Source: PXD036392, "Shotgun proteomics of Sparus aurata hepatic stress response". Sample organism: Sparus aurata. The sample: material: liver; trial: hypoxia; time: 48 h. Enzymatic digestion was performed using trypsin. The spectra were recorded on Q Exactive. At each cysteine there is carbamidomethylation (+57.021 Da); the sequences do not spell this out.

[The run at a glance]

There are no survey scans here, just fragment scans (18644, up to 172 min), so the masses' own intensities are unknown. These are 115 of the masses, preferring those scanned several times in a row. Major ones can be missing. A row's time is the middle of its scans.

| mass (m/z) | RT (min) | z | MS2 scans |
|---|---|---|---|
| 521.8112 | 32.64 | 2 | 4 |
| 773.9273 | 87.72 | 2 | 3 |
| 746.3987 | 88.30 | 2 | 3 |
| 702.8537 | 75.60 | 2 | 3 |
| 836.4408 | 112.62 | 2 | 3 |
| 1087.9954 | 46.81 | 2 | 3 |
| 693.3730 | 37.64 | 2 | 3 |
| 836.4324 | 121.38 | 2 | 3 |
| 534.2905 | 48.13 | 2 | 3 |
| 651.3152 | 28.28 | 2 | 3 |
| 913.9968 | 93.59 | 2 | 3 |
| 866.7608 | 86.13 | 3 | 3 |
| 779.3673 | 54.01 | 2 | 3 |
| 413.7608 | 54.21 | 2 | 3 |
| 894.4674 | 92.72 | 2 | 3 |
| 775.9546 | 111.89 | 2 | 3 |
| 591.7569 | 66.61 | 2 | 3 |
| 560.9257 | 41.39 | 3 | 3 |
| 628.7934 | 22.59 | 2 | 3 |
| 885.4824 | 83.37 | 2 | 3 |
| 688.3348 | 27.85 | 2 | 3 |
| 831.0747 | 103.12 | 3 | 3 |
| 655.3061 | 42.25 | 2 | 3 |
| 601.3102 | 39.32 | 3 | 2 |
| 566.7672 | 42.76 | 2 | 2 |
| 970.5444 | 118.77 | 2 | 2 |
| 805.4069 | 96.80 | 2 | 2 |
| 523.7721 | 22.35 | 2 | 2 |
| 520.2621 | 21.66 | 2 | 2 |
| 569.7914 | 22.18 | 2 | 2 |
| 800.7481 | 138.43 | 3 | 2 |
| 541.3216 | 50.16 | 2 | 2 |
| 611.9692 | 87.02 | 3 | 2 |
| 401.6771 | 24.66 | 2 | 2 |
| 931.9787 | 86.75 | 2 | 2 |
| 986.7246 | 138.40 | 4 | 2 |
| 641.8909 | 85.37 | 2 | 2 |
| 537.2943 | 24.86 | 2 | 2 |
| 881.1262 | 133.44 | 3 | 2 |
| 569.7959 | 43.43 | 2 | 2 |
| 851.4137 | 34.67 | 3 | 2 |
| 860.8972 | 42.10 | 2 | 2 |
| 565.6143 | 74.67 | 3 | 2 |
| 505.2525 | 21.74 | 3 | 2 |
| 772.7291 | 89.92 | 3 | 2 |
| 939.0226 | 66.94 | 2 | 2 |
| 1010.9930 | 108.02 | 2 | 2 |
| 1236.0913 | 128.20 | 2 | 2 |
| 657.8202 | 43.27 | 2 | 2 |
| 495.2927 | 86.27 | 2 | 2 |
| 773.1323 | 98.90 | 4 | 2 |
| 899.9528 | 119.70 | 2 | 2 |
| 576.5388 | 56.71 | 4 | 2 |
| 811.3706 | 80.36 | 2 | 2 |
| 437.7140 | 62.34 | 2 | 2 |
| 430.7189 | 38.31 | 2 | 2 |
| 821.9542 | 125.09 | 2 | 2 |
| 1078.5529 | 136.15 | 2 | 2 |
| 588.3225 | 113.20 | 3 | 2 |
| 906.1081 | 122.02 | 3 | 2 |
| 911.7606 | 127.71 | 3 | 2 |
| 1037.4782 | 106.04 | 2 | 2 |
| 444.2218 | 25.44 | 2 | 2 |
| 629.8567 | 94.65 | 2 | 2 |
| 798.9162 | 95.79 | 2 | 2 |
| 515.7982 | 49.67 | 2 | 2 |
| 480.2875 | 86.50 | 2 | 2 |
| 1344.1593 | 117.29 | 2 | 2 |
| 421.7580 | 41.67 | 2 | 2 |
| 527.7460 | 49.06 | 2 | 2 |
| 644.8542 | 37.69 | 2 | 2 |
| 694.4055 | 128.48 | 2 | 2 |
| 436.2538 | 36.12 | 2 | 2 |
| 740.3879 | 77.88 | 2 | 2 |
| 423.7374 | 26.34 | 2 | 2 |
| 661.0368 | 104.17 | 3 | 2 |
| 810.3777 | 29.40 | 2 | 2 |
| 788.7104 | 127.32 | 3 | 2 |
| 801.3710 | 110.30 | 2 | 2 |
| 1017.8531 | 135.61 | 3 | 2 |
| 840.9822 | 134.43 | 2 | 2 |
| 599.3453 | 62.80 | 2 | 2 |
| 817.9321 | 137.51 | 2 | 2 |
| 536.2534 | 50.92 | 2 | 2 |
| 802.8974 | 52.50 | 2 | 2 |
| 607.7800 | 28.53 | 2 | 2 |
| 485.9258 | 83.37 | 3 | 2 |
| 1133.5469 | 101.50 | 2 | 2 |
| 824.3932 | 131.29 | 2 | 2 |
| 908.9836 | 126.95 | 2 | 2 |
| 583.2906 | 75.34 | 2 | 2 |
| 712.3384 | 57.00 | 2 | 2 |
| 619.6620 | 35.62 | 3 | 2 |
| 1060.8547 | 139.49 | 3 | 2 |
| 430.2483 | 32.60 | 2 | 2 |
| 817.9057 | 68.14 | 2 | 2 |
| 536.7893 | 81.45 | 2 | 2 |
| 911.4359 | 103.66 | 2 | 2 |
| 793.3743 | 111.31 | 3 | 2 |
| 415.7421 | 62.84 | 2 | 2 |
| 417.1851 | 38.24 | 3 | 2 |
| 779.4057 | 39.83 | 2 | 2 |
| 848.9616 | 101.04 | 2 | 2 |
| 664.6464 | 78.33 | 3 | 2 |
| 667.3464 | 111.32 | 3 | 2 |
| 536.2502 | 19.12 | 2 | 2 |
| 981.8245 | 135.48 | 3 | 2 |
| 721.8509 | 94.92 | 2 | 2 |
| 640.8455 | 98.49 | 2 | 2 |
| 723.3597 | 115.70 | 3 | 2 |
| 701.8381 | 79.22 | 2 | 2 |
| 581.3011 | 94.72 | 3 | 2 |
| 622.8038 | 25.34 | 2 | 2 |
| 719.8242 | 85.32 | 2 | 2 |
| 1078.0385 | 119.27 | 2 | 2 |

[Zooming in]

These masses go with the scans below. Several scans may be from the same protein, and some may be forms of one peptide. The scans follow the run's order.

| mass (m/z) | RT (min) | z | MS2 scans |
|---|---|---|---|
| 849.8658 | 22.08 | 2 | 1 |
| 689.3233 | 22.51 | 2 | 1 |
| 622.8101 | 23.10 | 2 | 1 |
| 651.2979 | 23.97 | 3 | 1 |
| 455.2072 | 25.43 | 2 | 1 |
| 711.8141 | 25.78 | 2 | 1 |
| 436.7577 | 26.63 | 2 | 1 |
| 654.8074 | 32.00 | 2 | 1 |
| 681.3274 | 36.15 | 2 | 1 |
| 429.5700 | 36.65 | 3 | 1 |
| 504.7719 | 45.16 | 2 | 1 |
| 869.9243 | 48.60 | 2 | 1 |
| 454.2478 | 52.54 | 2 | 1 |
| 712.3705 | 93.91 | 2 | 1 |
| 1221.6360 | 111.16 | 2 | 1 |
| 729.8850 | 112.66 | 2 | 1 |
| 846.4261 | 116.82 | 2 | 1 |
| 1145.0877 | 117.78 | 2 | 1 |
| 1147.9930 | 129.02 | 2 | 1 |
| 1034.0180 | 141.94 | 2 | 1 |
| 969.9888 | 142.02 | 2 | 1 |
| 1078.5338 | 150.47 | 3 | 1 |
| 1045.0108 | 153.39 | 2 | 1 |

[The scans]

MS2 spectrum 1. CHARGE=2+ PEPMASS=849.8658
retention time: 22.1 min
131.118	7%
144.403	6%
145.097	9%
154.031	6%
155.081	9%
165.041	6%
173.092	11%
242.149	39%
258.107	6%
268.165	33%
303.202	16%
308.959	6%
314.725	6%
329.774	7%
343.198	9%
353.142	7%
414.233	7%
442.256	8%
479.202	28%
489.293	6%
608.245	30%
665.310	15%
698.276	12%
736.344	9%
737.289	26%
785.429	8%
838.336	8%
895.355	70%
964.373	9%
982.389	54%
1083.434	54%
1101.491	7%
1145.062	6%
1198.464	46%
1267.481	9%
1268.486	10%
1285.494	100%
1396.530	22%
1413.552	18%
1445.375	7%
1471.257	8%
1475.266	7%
Peptide: ATLQSDTSGTEESCGR
How sure: 99%
Matched peaks: y4 479.202, y5 608.245, y6 737.289, y7 838.336, y8 895.355, y9 982.389, y10 1083.434, y11 1198.464, y12 1285.494, y13 1413.552, b2 173.092, b4 414.233, y9-H2O 964.373, y12-H2O 1267.481, y13-NH3 1396.530, y13-H2O++ 698.276, b2-H2O 155.081, b3-H2O 268.165, a2 145.097, int. LQ 242.149, int. TLQ 343.198, y12-H2O isotope 1268.486

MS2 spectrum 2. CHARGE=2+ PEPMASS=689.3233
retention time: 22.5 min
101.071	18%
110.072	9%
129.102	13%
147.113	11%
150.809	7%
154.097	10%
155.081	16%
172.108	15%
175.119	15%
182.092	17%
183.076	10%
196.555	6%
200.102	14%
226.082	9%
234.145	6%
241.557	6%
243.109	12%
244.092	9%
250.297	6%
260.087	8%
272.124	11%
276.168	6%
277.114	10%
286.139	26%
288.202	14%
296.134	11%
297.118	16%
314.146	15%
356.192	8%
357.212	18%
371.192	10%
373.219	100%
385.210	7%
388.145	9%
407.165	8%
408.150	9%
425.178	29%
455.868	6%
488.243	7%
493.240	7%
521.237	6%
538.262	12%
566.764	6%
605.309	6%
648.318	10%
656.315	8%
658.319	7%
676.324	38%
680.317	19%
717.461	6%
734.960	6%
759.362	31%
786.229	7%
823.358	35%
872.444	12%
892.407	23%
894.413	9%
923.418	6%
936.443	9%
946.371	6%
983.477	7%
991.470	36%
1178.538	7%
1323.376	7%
Peptide: QANQLM[Oxidation]STDPTR
How sure: 99%
Matched peaks: y1 175.119, y2 276.168, y3 373.219, y4 488.243, y6 676.324, y7 823.358, y8 936.443, y10 1178.538, b2 200.102, b3 314.146, y3-NH3 356.192, y6-H2O 658.319, y7-CH4SO 759.362, y8-CH4SO 872.444, b2-H2O 182.092, b2-NH3 183.076, b3-H2O 296.134, b3-NH3 297.118, b4-NH3 425.178, b5-NH3 538.262, a1 101.071, a2 172.108, precursor-H2O++ 680.317, int. NQ 243.109

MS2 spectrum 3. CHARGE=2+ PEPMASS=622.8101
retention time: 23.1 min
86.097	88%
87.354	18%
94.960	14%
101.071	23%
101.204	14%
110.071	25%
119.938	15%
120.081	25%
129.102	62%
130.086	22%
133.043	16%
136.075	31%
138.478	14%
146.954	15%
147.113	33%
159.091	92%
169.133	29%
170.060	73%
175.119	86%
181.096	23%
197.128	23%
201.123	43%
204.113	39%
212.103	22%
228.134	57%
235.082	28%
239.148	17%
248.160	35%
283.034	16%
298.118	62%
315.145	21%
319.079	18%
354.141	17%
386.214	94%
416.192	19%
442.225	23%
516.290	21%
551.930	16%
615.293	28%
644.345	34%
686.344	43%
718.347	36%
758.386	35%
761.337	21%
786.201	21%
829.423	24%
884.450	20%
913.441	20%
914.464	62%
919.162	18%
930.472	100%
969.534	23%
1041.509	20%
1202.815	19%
Peptide: WQTANQAAAQR
How sure: 99%
Matched peaks: y1 175.119, y5 516.290, y6 644.345, y7 758.386, y8 829.423, y9 930.472, b2 315.145, b3 416.192, y9-NH3 913.441, y10-NH3 1041.509, b2-NH3 298.118, immonium Q 101.071, immonium W 159.091

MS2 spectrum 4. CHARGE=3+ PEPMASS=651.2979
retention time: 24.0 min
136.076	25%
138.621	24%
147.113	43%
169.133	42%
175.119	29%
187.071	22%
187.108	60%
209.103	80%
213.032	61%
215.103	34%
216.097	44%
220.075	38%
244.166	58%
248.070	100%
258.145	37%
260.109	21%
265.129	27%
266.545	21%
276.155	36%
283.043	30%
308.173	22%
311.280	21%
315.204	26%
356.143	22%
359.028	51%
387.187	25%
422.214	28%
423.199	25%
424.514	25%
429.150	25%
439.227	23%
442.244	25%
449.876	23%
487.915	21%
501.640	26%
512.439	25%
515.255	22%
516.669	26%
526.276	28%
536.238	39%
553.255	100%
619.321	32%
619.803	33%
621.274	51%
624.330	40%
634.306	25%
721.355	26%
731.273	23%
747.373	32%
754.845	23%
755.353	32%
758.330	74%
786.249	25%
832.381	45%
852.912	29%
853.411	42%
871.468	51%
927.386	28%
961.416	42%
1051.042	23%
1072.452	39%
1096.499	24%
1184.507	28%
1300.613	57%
Peptide: SCPVHAVDQTVHTDEEK
How sure: 90%
Matched peaks: y1 147.113, y2 276.155, y5 621.274, y6 758.330, y13++ 754.845, y15++ 852.912, b2 248.070, y2-H2O 258.145, y3-H2O 387.187, y10-NH3 1184.507, a2 220.075, int. VHA 308.173, int. HAVD 423.199, int. TVHT 439.227, int. PVHAVD 619.321, y13++ isotope 755.353, y15++ isotope 853.411

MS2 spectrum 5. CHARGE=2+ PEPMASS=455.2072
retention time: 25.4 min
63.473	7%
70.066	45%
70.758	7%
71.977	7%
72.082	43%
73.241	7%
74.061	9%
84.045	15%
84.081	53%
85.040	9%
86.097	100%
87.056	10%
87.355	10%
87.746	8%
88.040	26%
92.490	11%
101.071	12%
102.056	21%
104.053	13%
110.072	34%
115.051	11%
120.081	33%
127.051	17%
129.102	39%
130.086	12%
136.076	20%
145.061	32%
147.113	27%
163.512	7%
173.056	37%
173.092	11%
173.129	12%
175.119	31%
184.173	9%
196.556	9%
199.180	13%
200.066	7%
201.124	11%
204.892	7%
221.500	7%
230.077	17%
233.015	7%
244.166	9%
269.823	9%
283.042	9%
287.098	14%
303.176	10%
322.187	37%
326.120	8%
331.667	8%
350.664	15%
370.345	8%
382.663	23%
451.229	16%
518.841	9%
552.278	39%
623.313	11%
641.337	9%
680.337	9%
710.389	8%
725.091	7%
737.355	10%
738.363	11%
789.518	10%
Peptide: DGGGATEFR
How sure: 99%
Matched peaks: y1 175.119, y2 322.187, y3 451.229, y4 552.278, y5 623.313, y6 680.337, y7 737.355, b2 173.056, b3 230.077, b4 287.098, y6-H2O++ 331.667, a1 88.040, a2 145.061, immonium T 74.061, immonium E-H2O 84.045, immonium E 102.056, immonium F 120.081

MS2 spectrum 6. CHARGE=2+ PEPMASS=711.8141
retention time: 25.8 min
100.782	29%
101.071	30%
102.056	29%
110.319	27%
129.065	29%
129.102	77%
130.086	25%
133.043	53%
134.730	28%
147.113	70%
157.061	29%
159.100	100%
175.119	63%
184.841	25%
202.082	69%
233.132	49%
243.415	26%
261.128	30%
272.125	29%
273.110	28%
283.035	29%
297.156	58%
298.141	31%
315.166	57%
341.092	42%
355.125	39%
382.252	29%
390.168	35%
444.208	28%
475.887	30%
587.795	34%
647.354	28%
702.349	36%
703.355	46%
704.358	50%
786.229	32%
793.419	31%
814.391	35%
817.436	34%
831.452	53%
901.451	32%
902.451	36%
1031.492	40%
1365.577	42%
Peptide: unknown

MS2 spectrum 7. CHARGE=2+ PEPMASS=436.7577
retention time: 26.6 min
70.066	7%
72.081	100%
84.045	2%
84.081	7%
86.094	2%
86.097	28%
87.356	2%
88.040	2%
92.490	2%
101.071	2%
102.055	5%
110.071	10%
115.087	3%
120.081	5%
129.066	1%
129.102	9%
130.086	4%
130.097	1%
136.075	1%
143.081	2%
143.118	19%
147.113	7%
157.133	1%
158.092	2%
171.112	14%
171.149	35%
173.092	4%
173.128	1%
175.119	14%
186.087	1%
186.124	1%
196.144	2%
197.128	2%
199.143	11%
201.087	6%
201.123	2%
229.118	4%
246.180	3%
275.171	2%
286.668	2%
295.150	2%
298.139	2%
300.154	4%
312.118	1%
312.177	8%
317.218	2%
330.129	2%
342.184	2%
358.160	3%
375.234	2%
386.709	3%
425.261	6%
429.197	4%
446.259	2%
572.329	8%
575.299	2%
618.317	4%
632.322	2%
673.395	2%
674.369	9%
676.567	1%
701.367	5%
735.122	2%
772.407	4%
Peptide: VVVEEAVK
How sure: 99%
Matched peaks: y1 147.113, y2 246.180, y3 317.218, y4 446.259, y5 575.299, y6 674.369, b2 199.143, y1-H2O 129.102, y1-NH3 130.086, a2 171.149, int. EA-CO 173.092, int. EA 201.087, int. VE-CO 201.123, int. VE 229.118, int. EEA-H2O 312.118, int. EEA 330.129, int. VEE 358.160, int. VEEA 429.197, immonium V 72.081, immonium E-H2O 84.045, immonium K-NH3 84.081, immonium E 102.055
Likely interfering peptide: VAEFIHR [z=2] - b2 171.112, y1 175.119, b3 300.154, y2 312.177, y3 425.261, y4 572.329, y5 701.367, y6 772.407

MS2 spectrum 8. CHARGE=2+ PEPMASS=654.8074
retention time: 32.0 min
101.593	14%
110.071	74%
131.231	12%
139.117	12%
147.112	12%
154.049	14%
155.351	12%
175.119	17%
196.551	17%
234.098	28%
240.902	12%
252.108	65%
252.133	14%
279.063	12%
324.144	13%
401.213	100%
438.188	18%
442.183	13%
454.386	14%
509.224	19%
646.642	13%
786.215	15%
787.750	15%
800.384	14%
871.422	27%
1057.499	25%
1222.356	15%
Peptide: GGHWANAVDPER
How sure: 90%
Matched peaks: y1 175.119, y3 401.213, y7 800.384, y8 871.422, y9 1057.499, b3 252.108, b4 438.188, b5 509.224, b3-H2O 234.098, int. HW 324.144, immonium H 110.071

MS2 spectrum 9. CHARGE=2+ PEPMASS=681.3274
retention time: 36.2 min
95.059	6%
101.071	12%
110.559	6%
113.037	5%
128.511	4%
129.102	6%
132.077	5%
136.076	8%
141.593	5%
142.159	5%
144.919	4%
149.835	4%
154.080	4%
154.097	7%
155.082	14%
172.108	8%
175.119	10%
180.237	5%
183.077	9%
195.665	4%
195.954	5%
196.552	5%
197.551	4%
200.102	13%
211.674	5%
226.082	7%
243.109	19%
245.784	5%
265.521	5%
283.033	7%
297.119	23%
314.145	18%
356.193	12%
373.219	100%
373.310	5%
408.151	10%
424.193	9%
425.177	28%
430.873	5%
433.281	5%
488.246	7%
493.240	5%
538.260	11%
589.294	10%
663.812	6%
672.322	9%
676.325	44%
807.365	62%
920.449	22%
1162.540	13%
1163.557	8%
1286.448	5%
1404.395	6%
Relative to scan 2, this peptide measures about 15.99 Da lighter. The peaks in common include that scan's b2, b3, y1, y3, y4 and y6. Shifted by that mass: scan 2's y7 to 807.365, y8 to 920.449.
Peptide: QANQLMSTDPTR
How sure: 99%
Matched peaks: y1 175.119, y3 373.219, y4 488.246, y5 589.294, y6 676.325, y7 807.365, y8 920.449, b2 200.102, b3 314.145, y3-NH3 356.193, b2-NH3 183.077, b3-NH3 297.119, b4-H2O 424.193, b4-NH3 425.177, b5-NH3 538.260, a1 101.071, a2 172.108, precursor-H2O++ 672.322, int. NQ 243.109

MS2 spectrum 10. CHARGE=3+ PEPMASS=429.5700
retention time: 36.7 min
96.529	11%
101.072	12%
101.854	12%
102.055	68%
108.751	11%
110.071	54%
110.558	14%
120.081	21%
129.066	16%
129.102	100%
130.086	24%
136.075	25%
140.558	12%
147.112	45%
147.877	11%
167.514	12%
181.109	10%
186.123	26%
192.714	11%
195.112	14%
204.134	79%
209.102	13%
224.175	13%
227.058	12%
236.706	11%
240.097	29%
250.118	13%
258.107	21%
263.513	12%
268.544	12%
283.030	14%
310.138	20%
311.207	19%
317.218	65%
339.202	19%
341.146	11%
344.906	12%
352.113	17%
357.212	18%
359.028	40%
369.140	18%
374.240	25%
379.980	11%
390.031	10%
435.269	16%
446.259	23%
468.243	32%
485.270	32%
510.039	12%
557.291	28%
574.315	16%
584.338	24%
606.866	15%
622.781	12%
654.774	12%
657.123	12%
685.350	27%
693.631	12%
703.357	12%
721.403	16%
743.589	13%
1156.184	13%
Peptide: KLDQVEQELGK
How sure: 99%
Matched peaks: y1 147.112, y2 204.134, y3 317.218, y4 446.259, y5 574.315, y6 703.357, b3 357.212, b4 485.270, b5 584.338, y1-H2O 129.102, y1-NH3 130.086, y2-H2O 186.123, y5-NH3 557.291, y6-H2O 685.350, b2-H2O 224.175, b3-H2O 339.202, b4-NH3 468.243, immonium Q 101.072, immonium E 102.055

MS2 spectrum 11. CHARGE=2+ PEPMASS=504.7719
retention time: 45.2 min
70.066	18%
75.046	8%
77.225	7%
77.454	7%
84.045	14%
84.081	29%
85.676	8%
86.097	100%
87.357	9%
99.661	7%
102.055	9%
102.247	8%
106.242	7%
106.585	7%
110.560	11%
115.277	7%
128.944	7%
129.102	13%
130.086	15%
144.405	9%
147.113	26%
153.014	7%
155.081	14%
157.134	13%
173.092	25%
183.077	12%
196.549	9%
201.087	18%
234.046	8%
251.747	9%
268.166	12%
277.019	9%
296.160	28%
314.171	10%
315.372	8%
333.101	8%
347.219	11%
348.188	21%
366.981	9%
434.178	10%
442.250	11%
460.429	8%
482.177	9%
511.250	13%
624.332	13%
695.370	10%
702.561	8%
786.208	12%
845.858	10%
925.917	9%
Peptide: EALALYNSK
How sure: 99%
Matched peaks: y1 147.113, y3 348.188, y4 511.250, y5 624.332, y6 695.370, b2 201.087, b3 314.171, y1-H2O 129.102, y1-NH3 130.086, b2-H2O 183.077, b3-H2O 296.160, a1 102.055, a2 173.092, immonium E-H2O 84.045, immonium K-NH3 84.081, immonium L/I 86.097

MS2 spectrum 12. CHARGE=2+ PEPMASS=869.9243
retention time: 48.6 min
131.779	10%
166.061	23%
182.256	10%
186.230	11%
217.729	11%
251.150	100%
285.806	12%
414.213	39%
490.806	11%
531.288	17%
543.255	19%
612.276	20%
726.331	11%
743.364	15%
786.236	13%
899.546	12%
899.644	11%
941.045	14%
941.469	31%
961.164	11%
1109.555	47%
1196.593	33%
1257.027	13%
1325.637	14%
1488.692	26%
Peptide: LHYESPAPTPDQIDR
How sure: 99%
Matched peaks: y4 531.288, y6 743.364, y8 941.469, y10 1109.555, y11 1196.593, y12 1325.637, y13 1488.692, b2 251.150, b3 414.213, b4 543.255, b5-H2O 612.276

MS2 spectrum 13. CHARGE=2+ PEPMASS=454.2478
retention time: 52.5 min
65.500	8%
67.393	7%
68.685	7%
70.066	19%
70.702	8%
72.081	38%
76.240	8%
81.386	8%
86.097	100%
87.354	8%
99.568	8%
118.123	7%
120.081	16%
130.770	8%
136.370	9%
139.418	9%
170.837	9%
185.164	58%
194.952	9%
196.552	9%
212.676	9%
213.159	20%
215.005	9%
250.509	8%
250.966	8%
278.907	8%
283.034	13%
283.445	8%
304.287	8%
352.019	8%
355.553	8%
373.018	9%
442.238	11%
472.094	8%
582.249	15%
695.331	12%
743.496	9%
Peptide: LVLEYDR
How sure: 80%
Other possibilities: something unlisted (confidence 20%)
Matched peaks: y4 582.249, y5 695.331, b2 213.159, a2 185.164, immonium V 72.081, immonium L/I 86.097

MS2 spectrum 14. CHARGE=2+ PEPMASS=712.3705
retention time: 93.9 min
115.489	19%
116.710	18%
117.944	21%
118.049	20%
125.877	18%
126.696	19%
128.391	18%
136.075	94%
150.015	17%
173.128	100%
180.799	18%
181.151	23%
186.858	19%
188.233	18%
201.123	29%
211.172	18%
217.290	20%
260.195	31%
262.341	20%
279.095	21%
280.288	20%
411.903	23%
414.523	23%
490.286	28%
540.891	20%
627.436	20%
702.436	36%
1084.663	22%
Peptide: SLYDNELVTEIK
How sure: 90%
Matched peaks: y2 260.195, y4 490.286, y6 702.436, b2 201.123, a2 173.128, int. YD 279.095, immonium Y 136.075

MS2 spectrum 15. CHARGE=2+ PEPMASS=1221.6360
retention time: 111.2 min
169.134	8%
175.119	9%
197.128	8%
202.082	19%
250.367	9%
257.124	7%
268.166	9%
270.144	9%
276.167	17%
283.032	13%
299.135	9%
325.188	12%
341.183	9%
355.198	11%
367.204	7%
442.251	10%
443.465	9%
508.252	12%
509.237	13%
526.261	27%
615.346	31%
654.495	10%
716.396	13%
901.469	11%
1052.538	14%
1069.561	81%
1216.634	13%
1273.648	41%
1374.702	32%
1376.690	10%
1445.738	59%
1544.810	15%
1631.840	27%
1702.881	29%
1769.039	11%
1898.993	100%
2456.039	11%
Peptide: AANSSLPVASVATGFPAGQTPLETR
How sure: 99%
Matched peaks: y1 175.119, y2 276.167, y5 615.346, y6 716.396, y8 901.469, y10 1069.561, y11 1216.634, y12 1273.648, y13 1374.702, y14 1445.738, y15 1544.810, y16 1631.840, y17 1702.881, y19 1898.993, b3 257.124, y10-NH3 1052.538, b6-H2O 526.261, int. PV-CO 169.134, int. PV 197.128, int. NS 202.082, int. PVA 268.166, int. PVAS 355.198

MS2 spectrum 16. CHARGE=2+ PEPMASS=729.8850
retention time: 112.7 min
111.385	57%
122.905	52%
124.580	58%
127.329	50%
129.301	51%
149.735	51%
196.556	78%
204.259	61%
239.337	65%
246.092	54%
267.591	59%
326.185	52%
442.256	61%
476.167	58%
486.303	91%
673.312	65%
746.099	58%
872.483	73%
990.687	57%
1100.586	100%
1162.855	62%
Peptide: NMIDLTAVDIPTR
How sure: 90%
Matched peaks: y4 486.303, y8 872.483, y10 1100.586, b2 246.092

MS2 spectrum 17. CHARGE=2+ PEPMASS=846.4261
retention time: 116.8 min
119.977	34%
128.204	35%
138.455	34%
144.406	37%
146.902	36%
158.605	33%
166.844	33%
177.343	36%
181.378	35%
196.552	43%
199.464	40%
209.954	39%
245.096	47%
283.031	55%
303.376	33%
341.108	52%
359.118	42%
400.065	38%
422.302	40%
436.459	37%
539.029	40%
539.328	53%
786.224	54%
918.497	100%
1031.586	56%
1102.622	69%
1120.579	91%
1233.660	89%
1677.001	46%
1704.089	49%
Peptide: not identified

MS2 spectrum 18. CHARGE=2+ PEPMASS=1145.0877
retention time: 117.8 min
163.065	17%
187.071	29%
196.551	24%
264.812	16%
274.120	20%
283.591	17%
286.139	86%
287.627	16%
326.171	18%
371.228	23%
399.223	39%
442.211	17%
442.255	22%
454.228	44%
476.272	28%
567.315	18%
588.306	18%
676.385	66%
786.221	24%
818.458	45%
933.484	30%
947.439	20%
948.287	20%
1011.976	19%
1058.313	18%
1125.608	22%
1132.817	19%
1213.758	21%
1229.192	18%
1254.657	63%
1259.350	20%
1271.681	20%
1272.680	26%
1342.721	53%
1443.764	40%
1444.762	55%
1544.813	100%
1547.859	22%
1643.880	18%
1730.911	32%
Peptide: GEVLCSVTTAQPLDAASLSELK
How sure: 99%
Matched peaks: y4 476.272, y6 676.385, y8 818.458, y9 933.484, y12 1271.681, y13 1342.721, y14 1443.764, y15 1544.813, y16 1643.880, y17 1730.911, b2 187.071, b3 286.139, b4 399.223, b9 947.439, y3-H2O 371.228, y11-H2O 1125.608, y12-NH3 1254.657, int. LC 274.120, int. PLD 326.171, int. QPLD 454.228, y12 isotope 1272.680, y14 isotope 1444.762

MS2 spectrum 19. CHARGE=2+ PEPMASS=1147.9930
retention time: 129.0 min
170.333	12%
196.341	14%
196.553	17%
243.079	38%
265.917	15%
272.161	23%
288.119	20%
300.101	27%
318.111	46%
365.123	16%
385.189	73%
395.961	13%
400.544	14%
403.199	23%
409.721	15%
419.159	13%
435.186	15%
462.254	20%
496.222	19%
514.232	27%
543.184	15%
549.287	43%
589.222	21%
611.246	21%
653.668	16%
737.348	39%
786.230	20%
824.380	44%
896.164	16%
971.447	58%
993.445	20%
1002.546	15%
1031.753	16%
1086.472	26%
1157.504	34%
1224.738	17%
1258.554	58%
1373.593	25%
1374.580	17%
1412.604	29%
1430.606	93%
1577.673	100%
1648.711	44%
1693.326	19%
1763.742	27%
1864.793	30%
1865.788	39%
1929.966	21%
Peptide: EMGITDAFGDTADFSGMSSEVK
How sure: 99%
Matched peaks: y4 462.254, y5 549.287, y7 737.348, y8 824.380, y9 971.447, y10 1086.472, y11 1157.504, y12 1258.554, y13 1373.593, y14 1430.606, y15 1577.673, y16 1648.711, y17 1763.742, y18 1864.793, b3 318.111, y14-H2O 1412.604, b2-H2O 243.079, b3-H2O 300.101, b5-H2O 514.232, int. GIT 272.161, int. TDA 288.119, int. MGIT 403.199, int. TDAF 435.186, y18 isotope 1865.788

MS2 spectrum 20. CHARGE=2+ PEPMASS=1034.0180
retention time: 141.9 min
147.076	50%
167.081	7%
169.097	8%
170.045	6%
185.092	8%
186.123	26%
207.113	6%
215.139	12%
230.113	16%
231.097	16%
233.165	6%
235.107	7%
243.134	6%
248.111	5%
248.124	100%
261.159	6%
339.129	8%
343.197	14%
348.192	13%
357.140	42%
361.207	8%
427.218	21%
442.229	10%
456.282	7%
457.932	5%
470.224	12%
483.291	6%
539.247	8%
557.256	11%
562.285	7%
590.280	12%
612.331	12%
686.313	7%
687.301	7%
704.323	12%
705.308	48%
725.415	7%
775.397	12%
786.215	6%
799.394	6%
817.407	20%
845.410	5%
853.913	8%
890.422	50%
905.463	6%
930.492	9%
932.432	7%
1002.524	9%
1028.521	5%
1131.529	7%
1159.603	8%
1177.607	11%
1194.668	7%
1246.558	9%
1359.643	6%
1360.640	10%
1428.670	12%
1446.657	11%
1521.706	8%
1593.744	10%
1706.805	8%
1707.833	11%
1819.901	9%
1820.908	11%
Peptide: GKPSLEYDPGSDLSFLLTQ
How sure: 99%
Matched peaks: y1 147.076, y2 248.124, y3 361.207, y11 1177.607, b2 186.123, b5 483.291, b6 612.331, b7 775.397, b8 890.422, b11 1131.529, b12 1246.558, b13 1359.643, b14 1446.657, b15 1593.744, b16 1706.805, b16++ 853.913, b17 1819.901, y2-H2O 230.113, y2-NH3 231.097, y3-H2O 343.197, y4-H2O 456.282, y11-H2O 1159.603, b2-NH3 169.097, b11-H2O++ 557.256, b14-H2O 1428.670, b16-NH3++ 845.410, int. PS-H2O 167.081, int. PS 185.092, int. SF-CO 207.113, int. LT 215.139, int. FL-CO 233.165, int. SF 235.107, int. LE 243.134, int. FL 261.159, int. LSF 348.192, int. DPGS 357.140, int. PSLE 427.218, int. PGSDL 470.224, int. PSLEY 590.280, int. PSLEYD 705.308, b13 isotope 1360.640, b17 isotope 1820.908

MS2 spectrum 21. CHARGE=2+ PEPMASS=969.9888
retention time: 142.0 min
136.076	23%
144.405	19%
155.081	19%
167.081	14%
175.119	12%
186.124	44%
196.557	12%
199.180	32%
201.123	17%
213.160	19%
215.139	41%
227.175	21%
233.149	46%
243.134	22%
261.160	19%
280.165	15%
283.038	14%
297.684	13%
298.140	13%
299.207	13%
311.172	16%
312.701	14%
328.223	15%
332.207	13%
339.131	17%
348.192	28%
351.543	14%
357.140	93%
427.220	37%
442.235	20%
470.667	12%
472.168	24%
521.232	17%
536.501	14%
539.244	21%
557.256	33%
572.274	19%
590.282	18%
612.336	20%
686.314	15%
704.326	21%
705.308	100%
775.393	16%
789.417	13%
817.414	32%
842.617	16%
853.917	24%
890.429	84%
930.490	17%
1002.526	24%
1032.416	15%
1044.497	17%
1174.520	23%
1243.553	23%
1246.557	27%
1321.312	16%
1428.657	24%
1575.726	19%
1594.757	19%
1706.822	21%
Against scan 20, this peptide measures about 128.06 Da lighter. Shared peaks include that scan's b2, b6, b7, b8, b12, b16 and b16++. Shifted by that mass: scan 20's y3 to 233.149 (y2 here).
Peptide: GKPSLEYDPGSDLSFLLT
How sure: 90%
Matched peaks: y2 233.149, b2 186.124, b6 612.336, b7 775.393, b8 890.429, b10 1044.497, b12 1246.557, b16 1706.822, b16++ 853.917, y2-H2O 215.139, y3-H2O 328.223, b14-H2O 1428.657, b15-H2O 1575.726, int. LSF 348.192, int. DPGS 357.140, int. PSLE 427.220, int. PGSDLS 557.256, int. PSLEY 590.282, int. PSLEYD 705.308, immonium Y 136.076

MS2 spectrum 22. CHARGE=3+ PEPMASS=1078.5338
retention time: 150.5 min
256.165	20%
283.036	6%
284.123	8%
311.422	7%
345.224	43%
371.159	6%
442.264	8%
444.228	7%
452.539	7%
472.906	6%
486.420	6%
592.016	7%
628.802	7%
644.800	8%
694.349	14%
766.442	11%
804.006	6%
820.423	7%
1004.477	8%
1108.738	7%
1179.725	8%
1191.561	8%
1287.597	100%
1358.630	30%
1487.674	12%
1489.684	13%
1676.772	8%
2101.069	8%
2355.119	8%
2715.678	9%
Peptide: ALALGASTVMMGSLLAATSEAPGEYFFSDGIR
How sure: 90%
Matched peaks: y3 345.224, y6 694.349, y8 1004.477, y11 1287.597, y12 1358.630, y13 1487.674, b3 256.165, b23 2101.069, b9-H2O 766.442, int. PGE 284.123

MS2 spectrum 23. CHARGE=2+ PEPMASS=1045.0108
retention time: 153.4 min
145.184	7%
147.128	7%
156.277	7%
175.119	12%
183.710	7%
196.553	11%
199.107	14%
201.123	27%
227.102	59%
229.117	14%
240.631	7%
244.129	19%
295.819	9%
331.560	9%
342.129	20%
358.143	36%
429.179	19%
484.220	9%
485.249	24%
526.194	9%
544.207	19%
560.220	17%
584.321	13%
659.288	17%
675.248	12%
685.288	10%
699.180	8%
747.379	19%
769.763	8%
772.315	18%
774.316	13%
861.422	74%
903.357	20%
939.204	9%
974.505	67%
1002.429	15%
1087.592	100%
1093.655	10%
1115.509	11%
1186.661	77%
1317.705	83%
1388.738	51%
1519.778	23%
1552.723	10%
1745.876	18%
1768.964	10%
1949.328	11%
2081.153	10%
Peptide: DLDPEMAMVLINYVYFR
How sure: 99%
Matched peaks: y1 175.119, y3 485.249, y4 584.321, y5 747.379, y6 861.422, y7 974.505, y8 1087.592, y9 1186.661, y10 1317.705, y11 1388.738, y12 1519.778, y14 1745.876, b2 229.117, b7 772.315, b8 903.357, b9 1002.429, b10 1115.509, a2 201.123, int. PE-CO 199.107, int. PE 227.102, int. DPE 342.129, int. PEM 358.143, int. PEMA 429.179, int. PEMAM 560.220, int. PEMAMV 659.288

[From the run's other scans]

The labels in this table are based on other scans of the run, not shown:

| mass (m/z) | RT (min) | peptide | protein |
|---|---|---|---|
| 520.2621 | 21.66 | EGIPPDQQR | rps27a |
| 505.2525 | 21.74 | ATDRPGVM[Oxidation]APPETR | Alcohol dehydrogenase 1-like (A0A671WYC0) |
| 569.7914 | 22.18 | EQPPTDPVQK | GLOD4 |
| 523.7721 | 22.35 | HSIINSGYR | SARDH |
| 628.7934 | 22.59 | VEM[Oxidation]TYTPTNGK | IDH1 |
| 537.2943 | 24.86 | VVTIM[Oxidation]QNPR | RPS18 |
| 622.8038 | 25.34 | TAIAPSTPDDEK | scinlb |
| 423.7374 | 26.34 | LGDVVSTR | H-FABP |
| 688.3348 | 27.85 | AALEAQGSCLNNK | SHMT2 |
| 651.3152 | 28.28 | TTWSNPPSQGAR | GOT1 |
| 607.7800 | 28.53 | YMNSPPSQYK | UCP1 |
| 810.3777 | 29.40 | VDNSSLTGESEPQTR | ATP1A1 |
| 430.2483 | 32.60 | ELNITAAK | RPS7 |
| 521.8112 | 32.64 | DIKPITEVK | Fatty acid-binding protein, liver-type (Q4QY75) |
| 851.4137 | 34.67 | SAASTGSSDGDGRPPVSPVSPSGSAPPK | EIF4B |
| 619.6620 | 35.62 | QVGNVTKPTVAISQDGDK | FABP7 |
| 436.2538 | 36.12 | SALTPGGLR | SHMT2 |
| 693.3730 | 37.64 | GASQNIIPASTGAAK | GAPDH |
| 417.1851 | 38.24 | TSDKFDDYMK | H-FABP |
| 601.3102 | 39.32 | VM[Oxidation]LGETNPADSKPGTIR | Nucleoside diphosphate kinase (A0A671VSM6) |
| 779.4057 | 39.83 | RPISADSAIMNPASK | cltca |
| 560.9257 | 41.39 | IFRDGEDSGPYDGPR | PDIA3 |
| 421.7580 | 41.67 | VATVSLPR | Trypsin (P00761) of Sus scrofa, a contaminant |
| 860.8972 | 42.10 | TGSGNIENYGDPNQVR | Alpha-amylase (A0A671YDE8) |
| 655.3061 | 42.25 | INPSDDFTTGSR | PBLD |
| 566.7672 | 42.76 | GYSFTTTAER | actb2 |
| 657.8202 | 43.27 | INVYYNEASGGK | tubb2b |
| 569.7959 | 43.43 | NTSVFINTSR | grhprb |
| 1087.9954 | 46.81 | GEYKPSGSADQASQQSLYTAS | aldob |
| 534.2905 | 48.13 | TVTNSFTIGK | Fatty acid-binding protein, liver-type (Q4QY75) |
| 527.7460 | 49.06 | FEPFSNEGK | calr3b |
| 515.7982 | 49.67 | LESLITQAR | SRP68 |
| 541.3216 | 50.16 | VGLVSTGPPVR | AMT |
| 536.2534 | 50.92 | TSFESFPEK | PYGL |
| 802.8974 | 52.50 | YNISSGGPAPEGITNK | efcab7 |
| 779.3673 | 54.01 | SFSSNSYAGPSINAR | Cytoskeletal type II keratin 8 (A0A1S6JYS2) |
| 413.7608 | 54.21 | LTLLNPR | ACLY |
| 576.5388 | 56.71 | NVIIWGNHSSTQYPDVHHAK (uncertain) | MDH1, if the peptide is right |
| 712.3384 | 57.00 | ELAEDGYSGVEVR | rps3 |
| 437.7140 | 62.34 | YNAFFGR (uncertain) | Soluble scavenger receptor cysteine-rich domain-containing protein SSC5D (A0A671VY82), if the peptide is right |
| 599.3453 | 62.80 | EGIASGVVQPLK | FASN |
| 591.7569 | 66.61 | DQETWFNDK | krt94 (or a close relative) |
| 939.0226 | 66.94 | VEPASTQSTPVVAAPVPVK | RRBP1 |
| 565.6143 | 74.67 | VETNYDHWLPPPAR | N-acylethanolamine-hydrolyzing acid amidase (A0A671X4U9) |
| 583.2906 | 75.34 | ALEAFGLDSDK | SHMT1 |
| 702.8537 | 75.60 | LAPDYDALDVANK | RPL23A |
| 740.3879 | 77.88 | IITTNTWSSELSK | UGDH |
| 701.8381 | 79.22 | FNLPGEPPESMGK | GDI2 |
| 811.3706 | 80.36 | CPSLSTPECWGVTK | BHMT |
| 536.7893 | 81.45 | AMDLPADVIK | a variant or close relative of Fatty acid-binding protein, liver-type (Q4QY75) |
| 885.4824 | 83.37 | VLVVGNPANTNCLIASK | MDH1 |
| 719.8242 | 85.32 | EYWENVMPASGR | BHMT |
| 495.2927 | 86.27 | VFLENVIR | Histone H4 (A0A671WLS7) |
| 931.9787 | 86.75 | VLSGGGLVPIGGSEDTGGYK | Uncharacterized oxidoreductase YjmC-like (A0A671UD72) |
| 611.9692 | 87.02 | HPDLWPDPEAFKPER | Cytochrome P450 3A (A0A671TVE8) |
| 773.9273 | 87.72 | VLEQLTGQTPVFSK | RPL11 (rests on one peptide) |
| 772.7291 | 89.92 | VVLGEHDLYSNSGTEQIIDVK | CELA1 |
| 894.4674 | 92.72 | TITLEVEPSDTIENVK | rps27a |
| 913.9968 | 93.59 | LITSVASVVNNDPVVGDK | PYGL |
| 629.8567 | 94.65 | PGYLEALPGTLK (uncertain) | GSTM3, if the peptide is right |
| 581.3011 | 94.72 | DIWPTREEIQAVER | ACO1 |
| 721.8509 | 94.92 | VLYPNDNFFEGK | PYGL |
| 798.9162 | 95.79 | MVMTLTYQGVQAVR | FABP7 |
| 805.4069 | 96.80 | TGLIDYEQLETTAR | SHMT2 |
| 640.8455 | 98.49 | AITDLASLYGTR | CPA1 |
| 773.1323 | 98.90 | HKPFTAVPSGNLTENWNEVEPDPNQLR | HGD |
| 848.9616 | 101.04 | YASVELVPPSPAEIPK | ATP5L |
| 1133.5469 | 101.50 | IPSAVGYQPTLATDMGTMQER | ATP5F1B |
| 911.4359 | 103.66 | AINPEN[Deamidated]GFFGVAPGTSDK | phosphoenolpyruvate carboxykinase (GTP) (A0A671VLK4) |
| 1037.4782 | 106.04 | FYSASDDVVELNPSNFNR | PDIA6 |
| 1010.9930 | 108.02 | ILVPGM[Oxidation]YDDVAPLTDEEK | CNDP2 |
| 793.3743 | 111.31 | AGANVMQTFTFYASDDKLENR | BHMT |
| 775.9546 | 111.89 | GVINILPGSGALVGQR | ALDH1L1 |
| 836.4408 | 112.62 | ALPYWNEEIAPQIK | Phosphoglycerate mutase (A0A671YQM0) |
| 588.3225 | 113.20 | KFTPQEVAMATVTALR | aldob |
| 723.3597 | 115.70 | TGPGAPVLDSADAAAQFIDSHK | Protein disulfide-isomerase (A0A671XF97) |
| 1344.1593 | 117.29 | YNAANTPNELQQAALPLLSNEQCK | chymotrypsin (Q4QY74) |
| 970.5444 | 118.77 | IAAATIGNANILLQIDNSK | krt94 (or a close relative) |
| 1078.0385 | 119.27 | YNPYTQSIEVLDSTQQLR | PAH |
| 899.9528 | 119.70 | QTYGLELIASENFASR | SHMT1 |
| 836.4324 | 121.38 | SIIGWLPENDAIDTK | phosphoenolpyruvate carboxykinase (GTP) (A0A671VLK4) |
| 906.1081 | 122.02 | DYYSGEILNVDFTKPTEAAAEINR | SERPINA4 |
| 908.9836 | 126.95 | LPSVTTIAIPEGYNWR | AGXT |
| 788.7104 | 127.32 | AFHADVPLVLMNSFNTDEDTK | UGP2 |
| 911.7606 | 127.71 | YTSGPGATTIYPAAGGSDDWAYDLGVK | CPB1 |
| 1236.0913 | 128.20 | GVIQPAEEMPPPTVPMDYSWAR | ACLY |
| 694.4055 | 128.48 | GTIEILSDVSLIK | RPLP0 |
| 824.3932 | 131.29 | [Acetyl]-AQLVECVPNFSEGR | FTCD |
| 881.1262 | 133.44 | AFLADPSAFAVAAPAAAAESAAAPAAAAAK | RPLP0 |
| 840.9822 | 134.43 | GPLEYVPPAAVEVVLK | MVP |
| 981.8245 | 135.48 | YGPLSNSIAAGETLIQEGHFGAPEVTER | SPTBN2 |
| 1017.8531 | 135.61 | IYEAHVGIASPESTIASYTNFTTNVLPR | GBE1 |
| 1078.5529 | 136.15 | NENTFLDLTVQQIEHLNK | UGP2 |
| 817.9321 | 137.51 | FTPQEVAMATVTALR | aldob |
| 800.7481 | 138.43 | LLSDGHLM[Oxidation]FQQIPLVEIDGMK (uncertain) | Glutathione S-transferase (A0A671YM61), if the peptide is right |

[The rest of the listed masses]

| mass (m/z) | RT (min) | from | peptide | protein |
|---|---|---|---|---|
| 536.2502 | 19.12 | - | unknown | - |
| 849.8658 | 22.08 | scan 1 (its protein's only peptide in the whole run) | ATLQSDTSGTEESCGR | C-type lectin domain family 4 member A-like (A0A671UA52) (rests on one peptide) |
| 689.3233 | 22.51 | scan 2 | QANQLM[Oxidation]STDPTR | UROC1 |
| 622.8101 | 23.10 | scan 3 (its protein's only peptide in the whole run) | WQTANQAAAQR | MACF1 (rests on one peptide) |
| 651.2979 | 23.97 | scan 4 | SCPVHAVDQTVHTDEEK | ENOPH1 |
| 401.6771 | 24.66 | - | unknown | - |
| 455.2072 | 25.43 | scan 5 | DGGGATEFR | UROC1 |
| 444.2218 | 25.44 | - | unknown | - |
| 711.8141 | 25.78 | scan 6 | unknown | - |
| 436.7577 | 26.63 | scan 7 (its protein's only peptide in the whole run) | VVVEEAVK | MYG1 (rests on one peptide) |
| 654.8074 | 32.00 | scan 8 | GGHWANAVDPER | Zgc:162297 (A0A671U2T2) |
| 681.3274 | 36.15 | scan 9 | QANQLMSTDPTR | UROC1 |
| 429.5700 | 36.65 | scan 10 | KLDQVEQELGK | ATP5O |
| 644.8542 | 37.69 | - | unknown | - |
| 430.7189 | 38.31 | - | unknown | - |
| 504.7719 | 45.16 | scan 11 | EALALYNSK | gstk1 |
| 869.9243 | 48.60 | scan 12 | LHYESPAPTPDQIDR | TYMP |
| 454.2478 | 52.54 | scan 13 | LVLEYDR (uncertain) | UROC1, if the peptide is right |
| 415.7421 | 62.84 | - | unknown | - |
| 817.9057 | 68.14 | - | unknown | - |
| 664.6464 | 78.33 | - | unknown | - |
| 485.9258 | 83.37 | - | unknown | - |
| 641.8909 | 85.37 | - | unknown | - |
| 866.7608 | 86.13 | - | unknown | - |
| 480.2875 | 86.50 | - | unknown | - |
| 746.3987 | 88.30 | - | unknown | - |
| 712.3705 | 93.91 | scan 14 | SLYDNELVTEIK | si:dkey-69o16.5 |
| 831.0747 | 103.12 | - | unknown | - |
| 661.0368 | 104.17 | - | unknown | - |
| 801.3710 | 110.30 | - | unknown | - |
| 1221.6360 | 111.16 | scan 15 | AANSSLPVASVATGFPAGQTPLETR | DERA |
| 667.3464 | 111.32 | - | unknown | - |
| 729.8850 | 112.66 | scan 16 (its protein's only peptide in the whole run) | NMIDLTAVDIPTR | NDUFS3 (rests on one peptide) |
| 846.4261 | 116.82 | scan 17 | unknown | - |
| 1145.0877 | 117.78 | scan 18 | GEVLCSVTTAQPLDAASLSELK | ATP5O |
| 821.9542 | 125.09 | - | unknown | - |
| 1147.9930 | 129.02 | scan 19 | EMGITDAFGDTADFSGMSSEVK | SERPINA4 |
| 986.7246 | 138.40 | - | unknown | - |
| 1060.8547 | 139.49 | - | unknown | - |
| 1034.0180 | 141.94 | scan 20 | GKPSLEYDPGSDLSFLLTQ | si:dkey-69o16.5 |
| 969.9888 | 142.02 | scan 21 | GKPSLEYDPGSDLSFLLT | si:dkey-69o16.5 |
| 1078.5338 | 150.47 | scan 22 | ALALGASTVMMGSLLAATSEAPGEYFFSDGIR | IMPDH2 |
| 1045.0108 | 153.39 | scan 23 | DLDPEMAMVLINYVYFR | SERPINA4 |

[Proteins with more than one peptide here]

- Scans 2, 5 and 9: 2 peptides of Urocanate hydratase (UROC1, A0A671VXR9). These scans cover residues 379-390 and 437-445 of its 691 residues. Scan 13 may belong here too.
- Scans 10 and 18: 2 peptides of ATP synthase peripheral stalk subunit OSCP, mitochondrial (ATP5O, A0A0F6MX75). These scans cover residues 51-61 and 134-155 of its 209 residues.
- Scans 14, 20 and 21: 3 peptides of dipeptidase E (si:dkey-69o16.5, A0A671V2F8). These scans cover residues 97-108 and 220-238 of its 238 residues.
- Scans 19 and 23: 2 peptides of Serpin peptidase inhibitor, clade A (alpha-1 antiproteinase, antitrypsin), member 1 (SERPINA4, A0A671VHN9). These scans cover residues 221-237 and 351-372 of its 440 residues.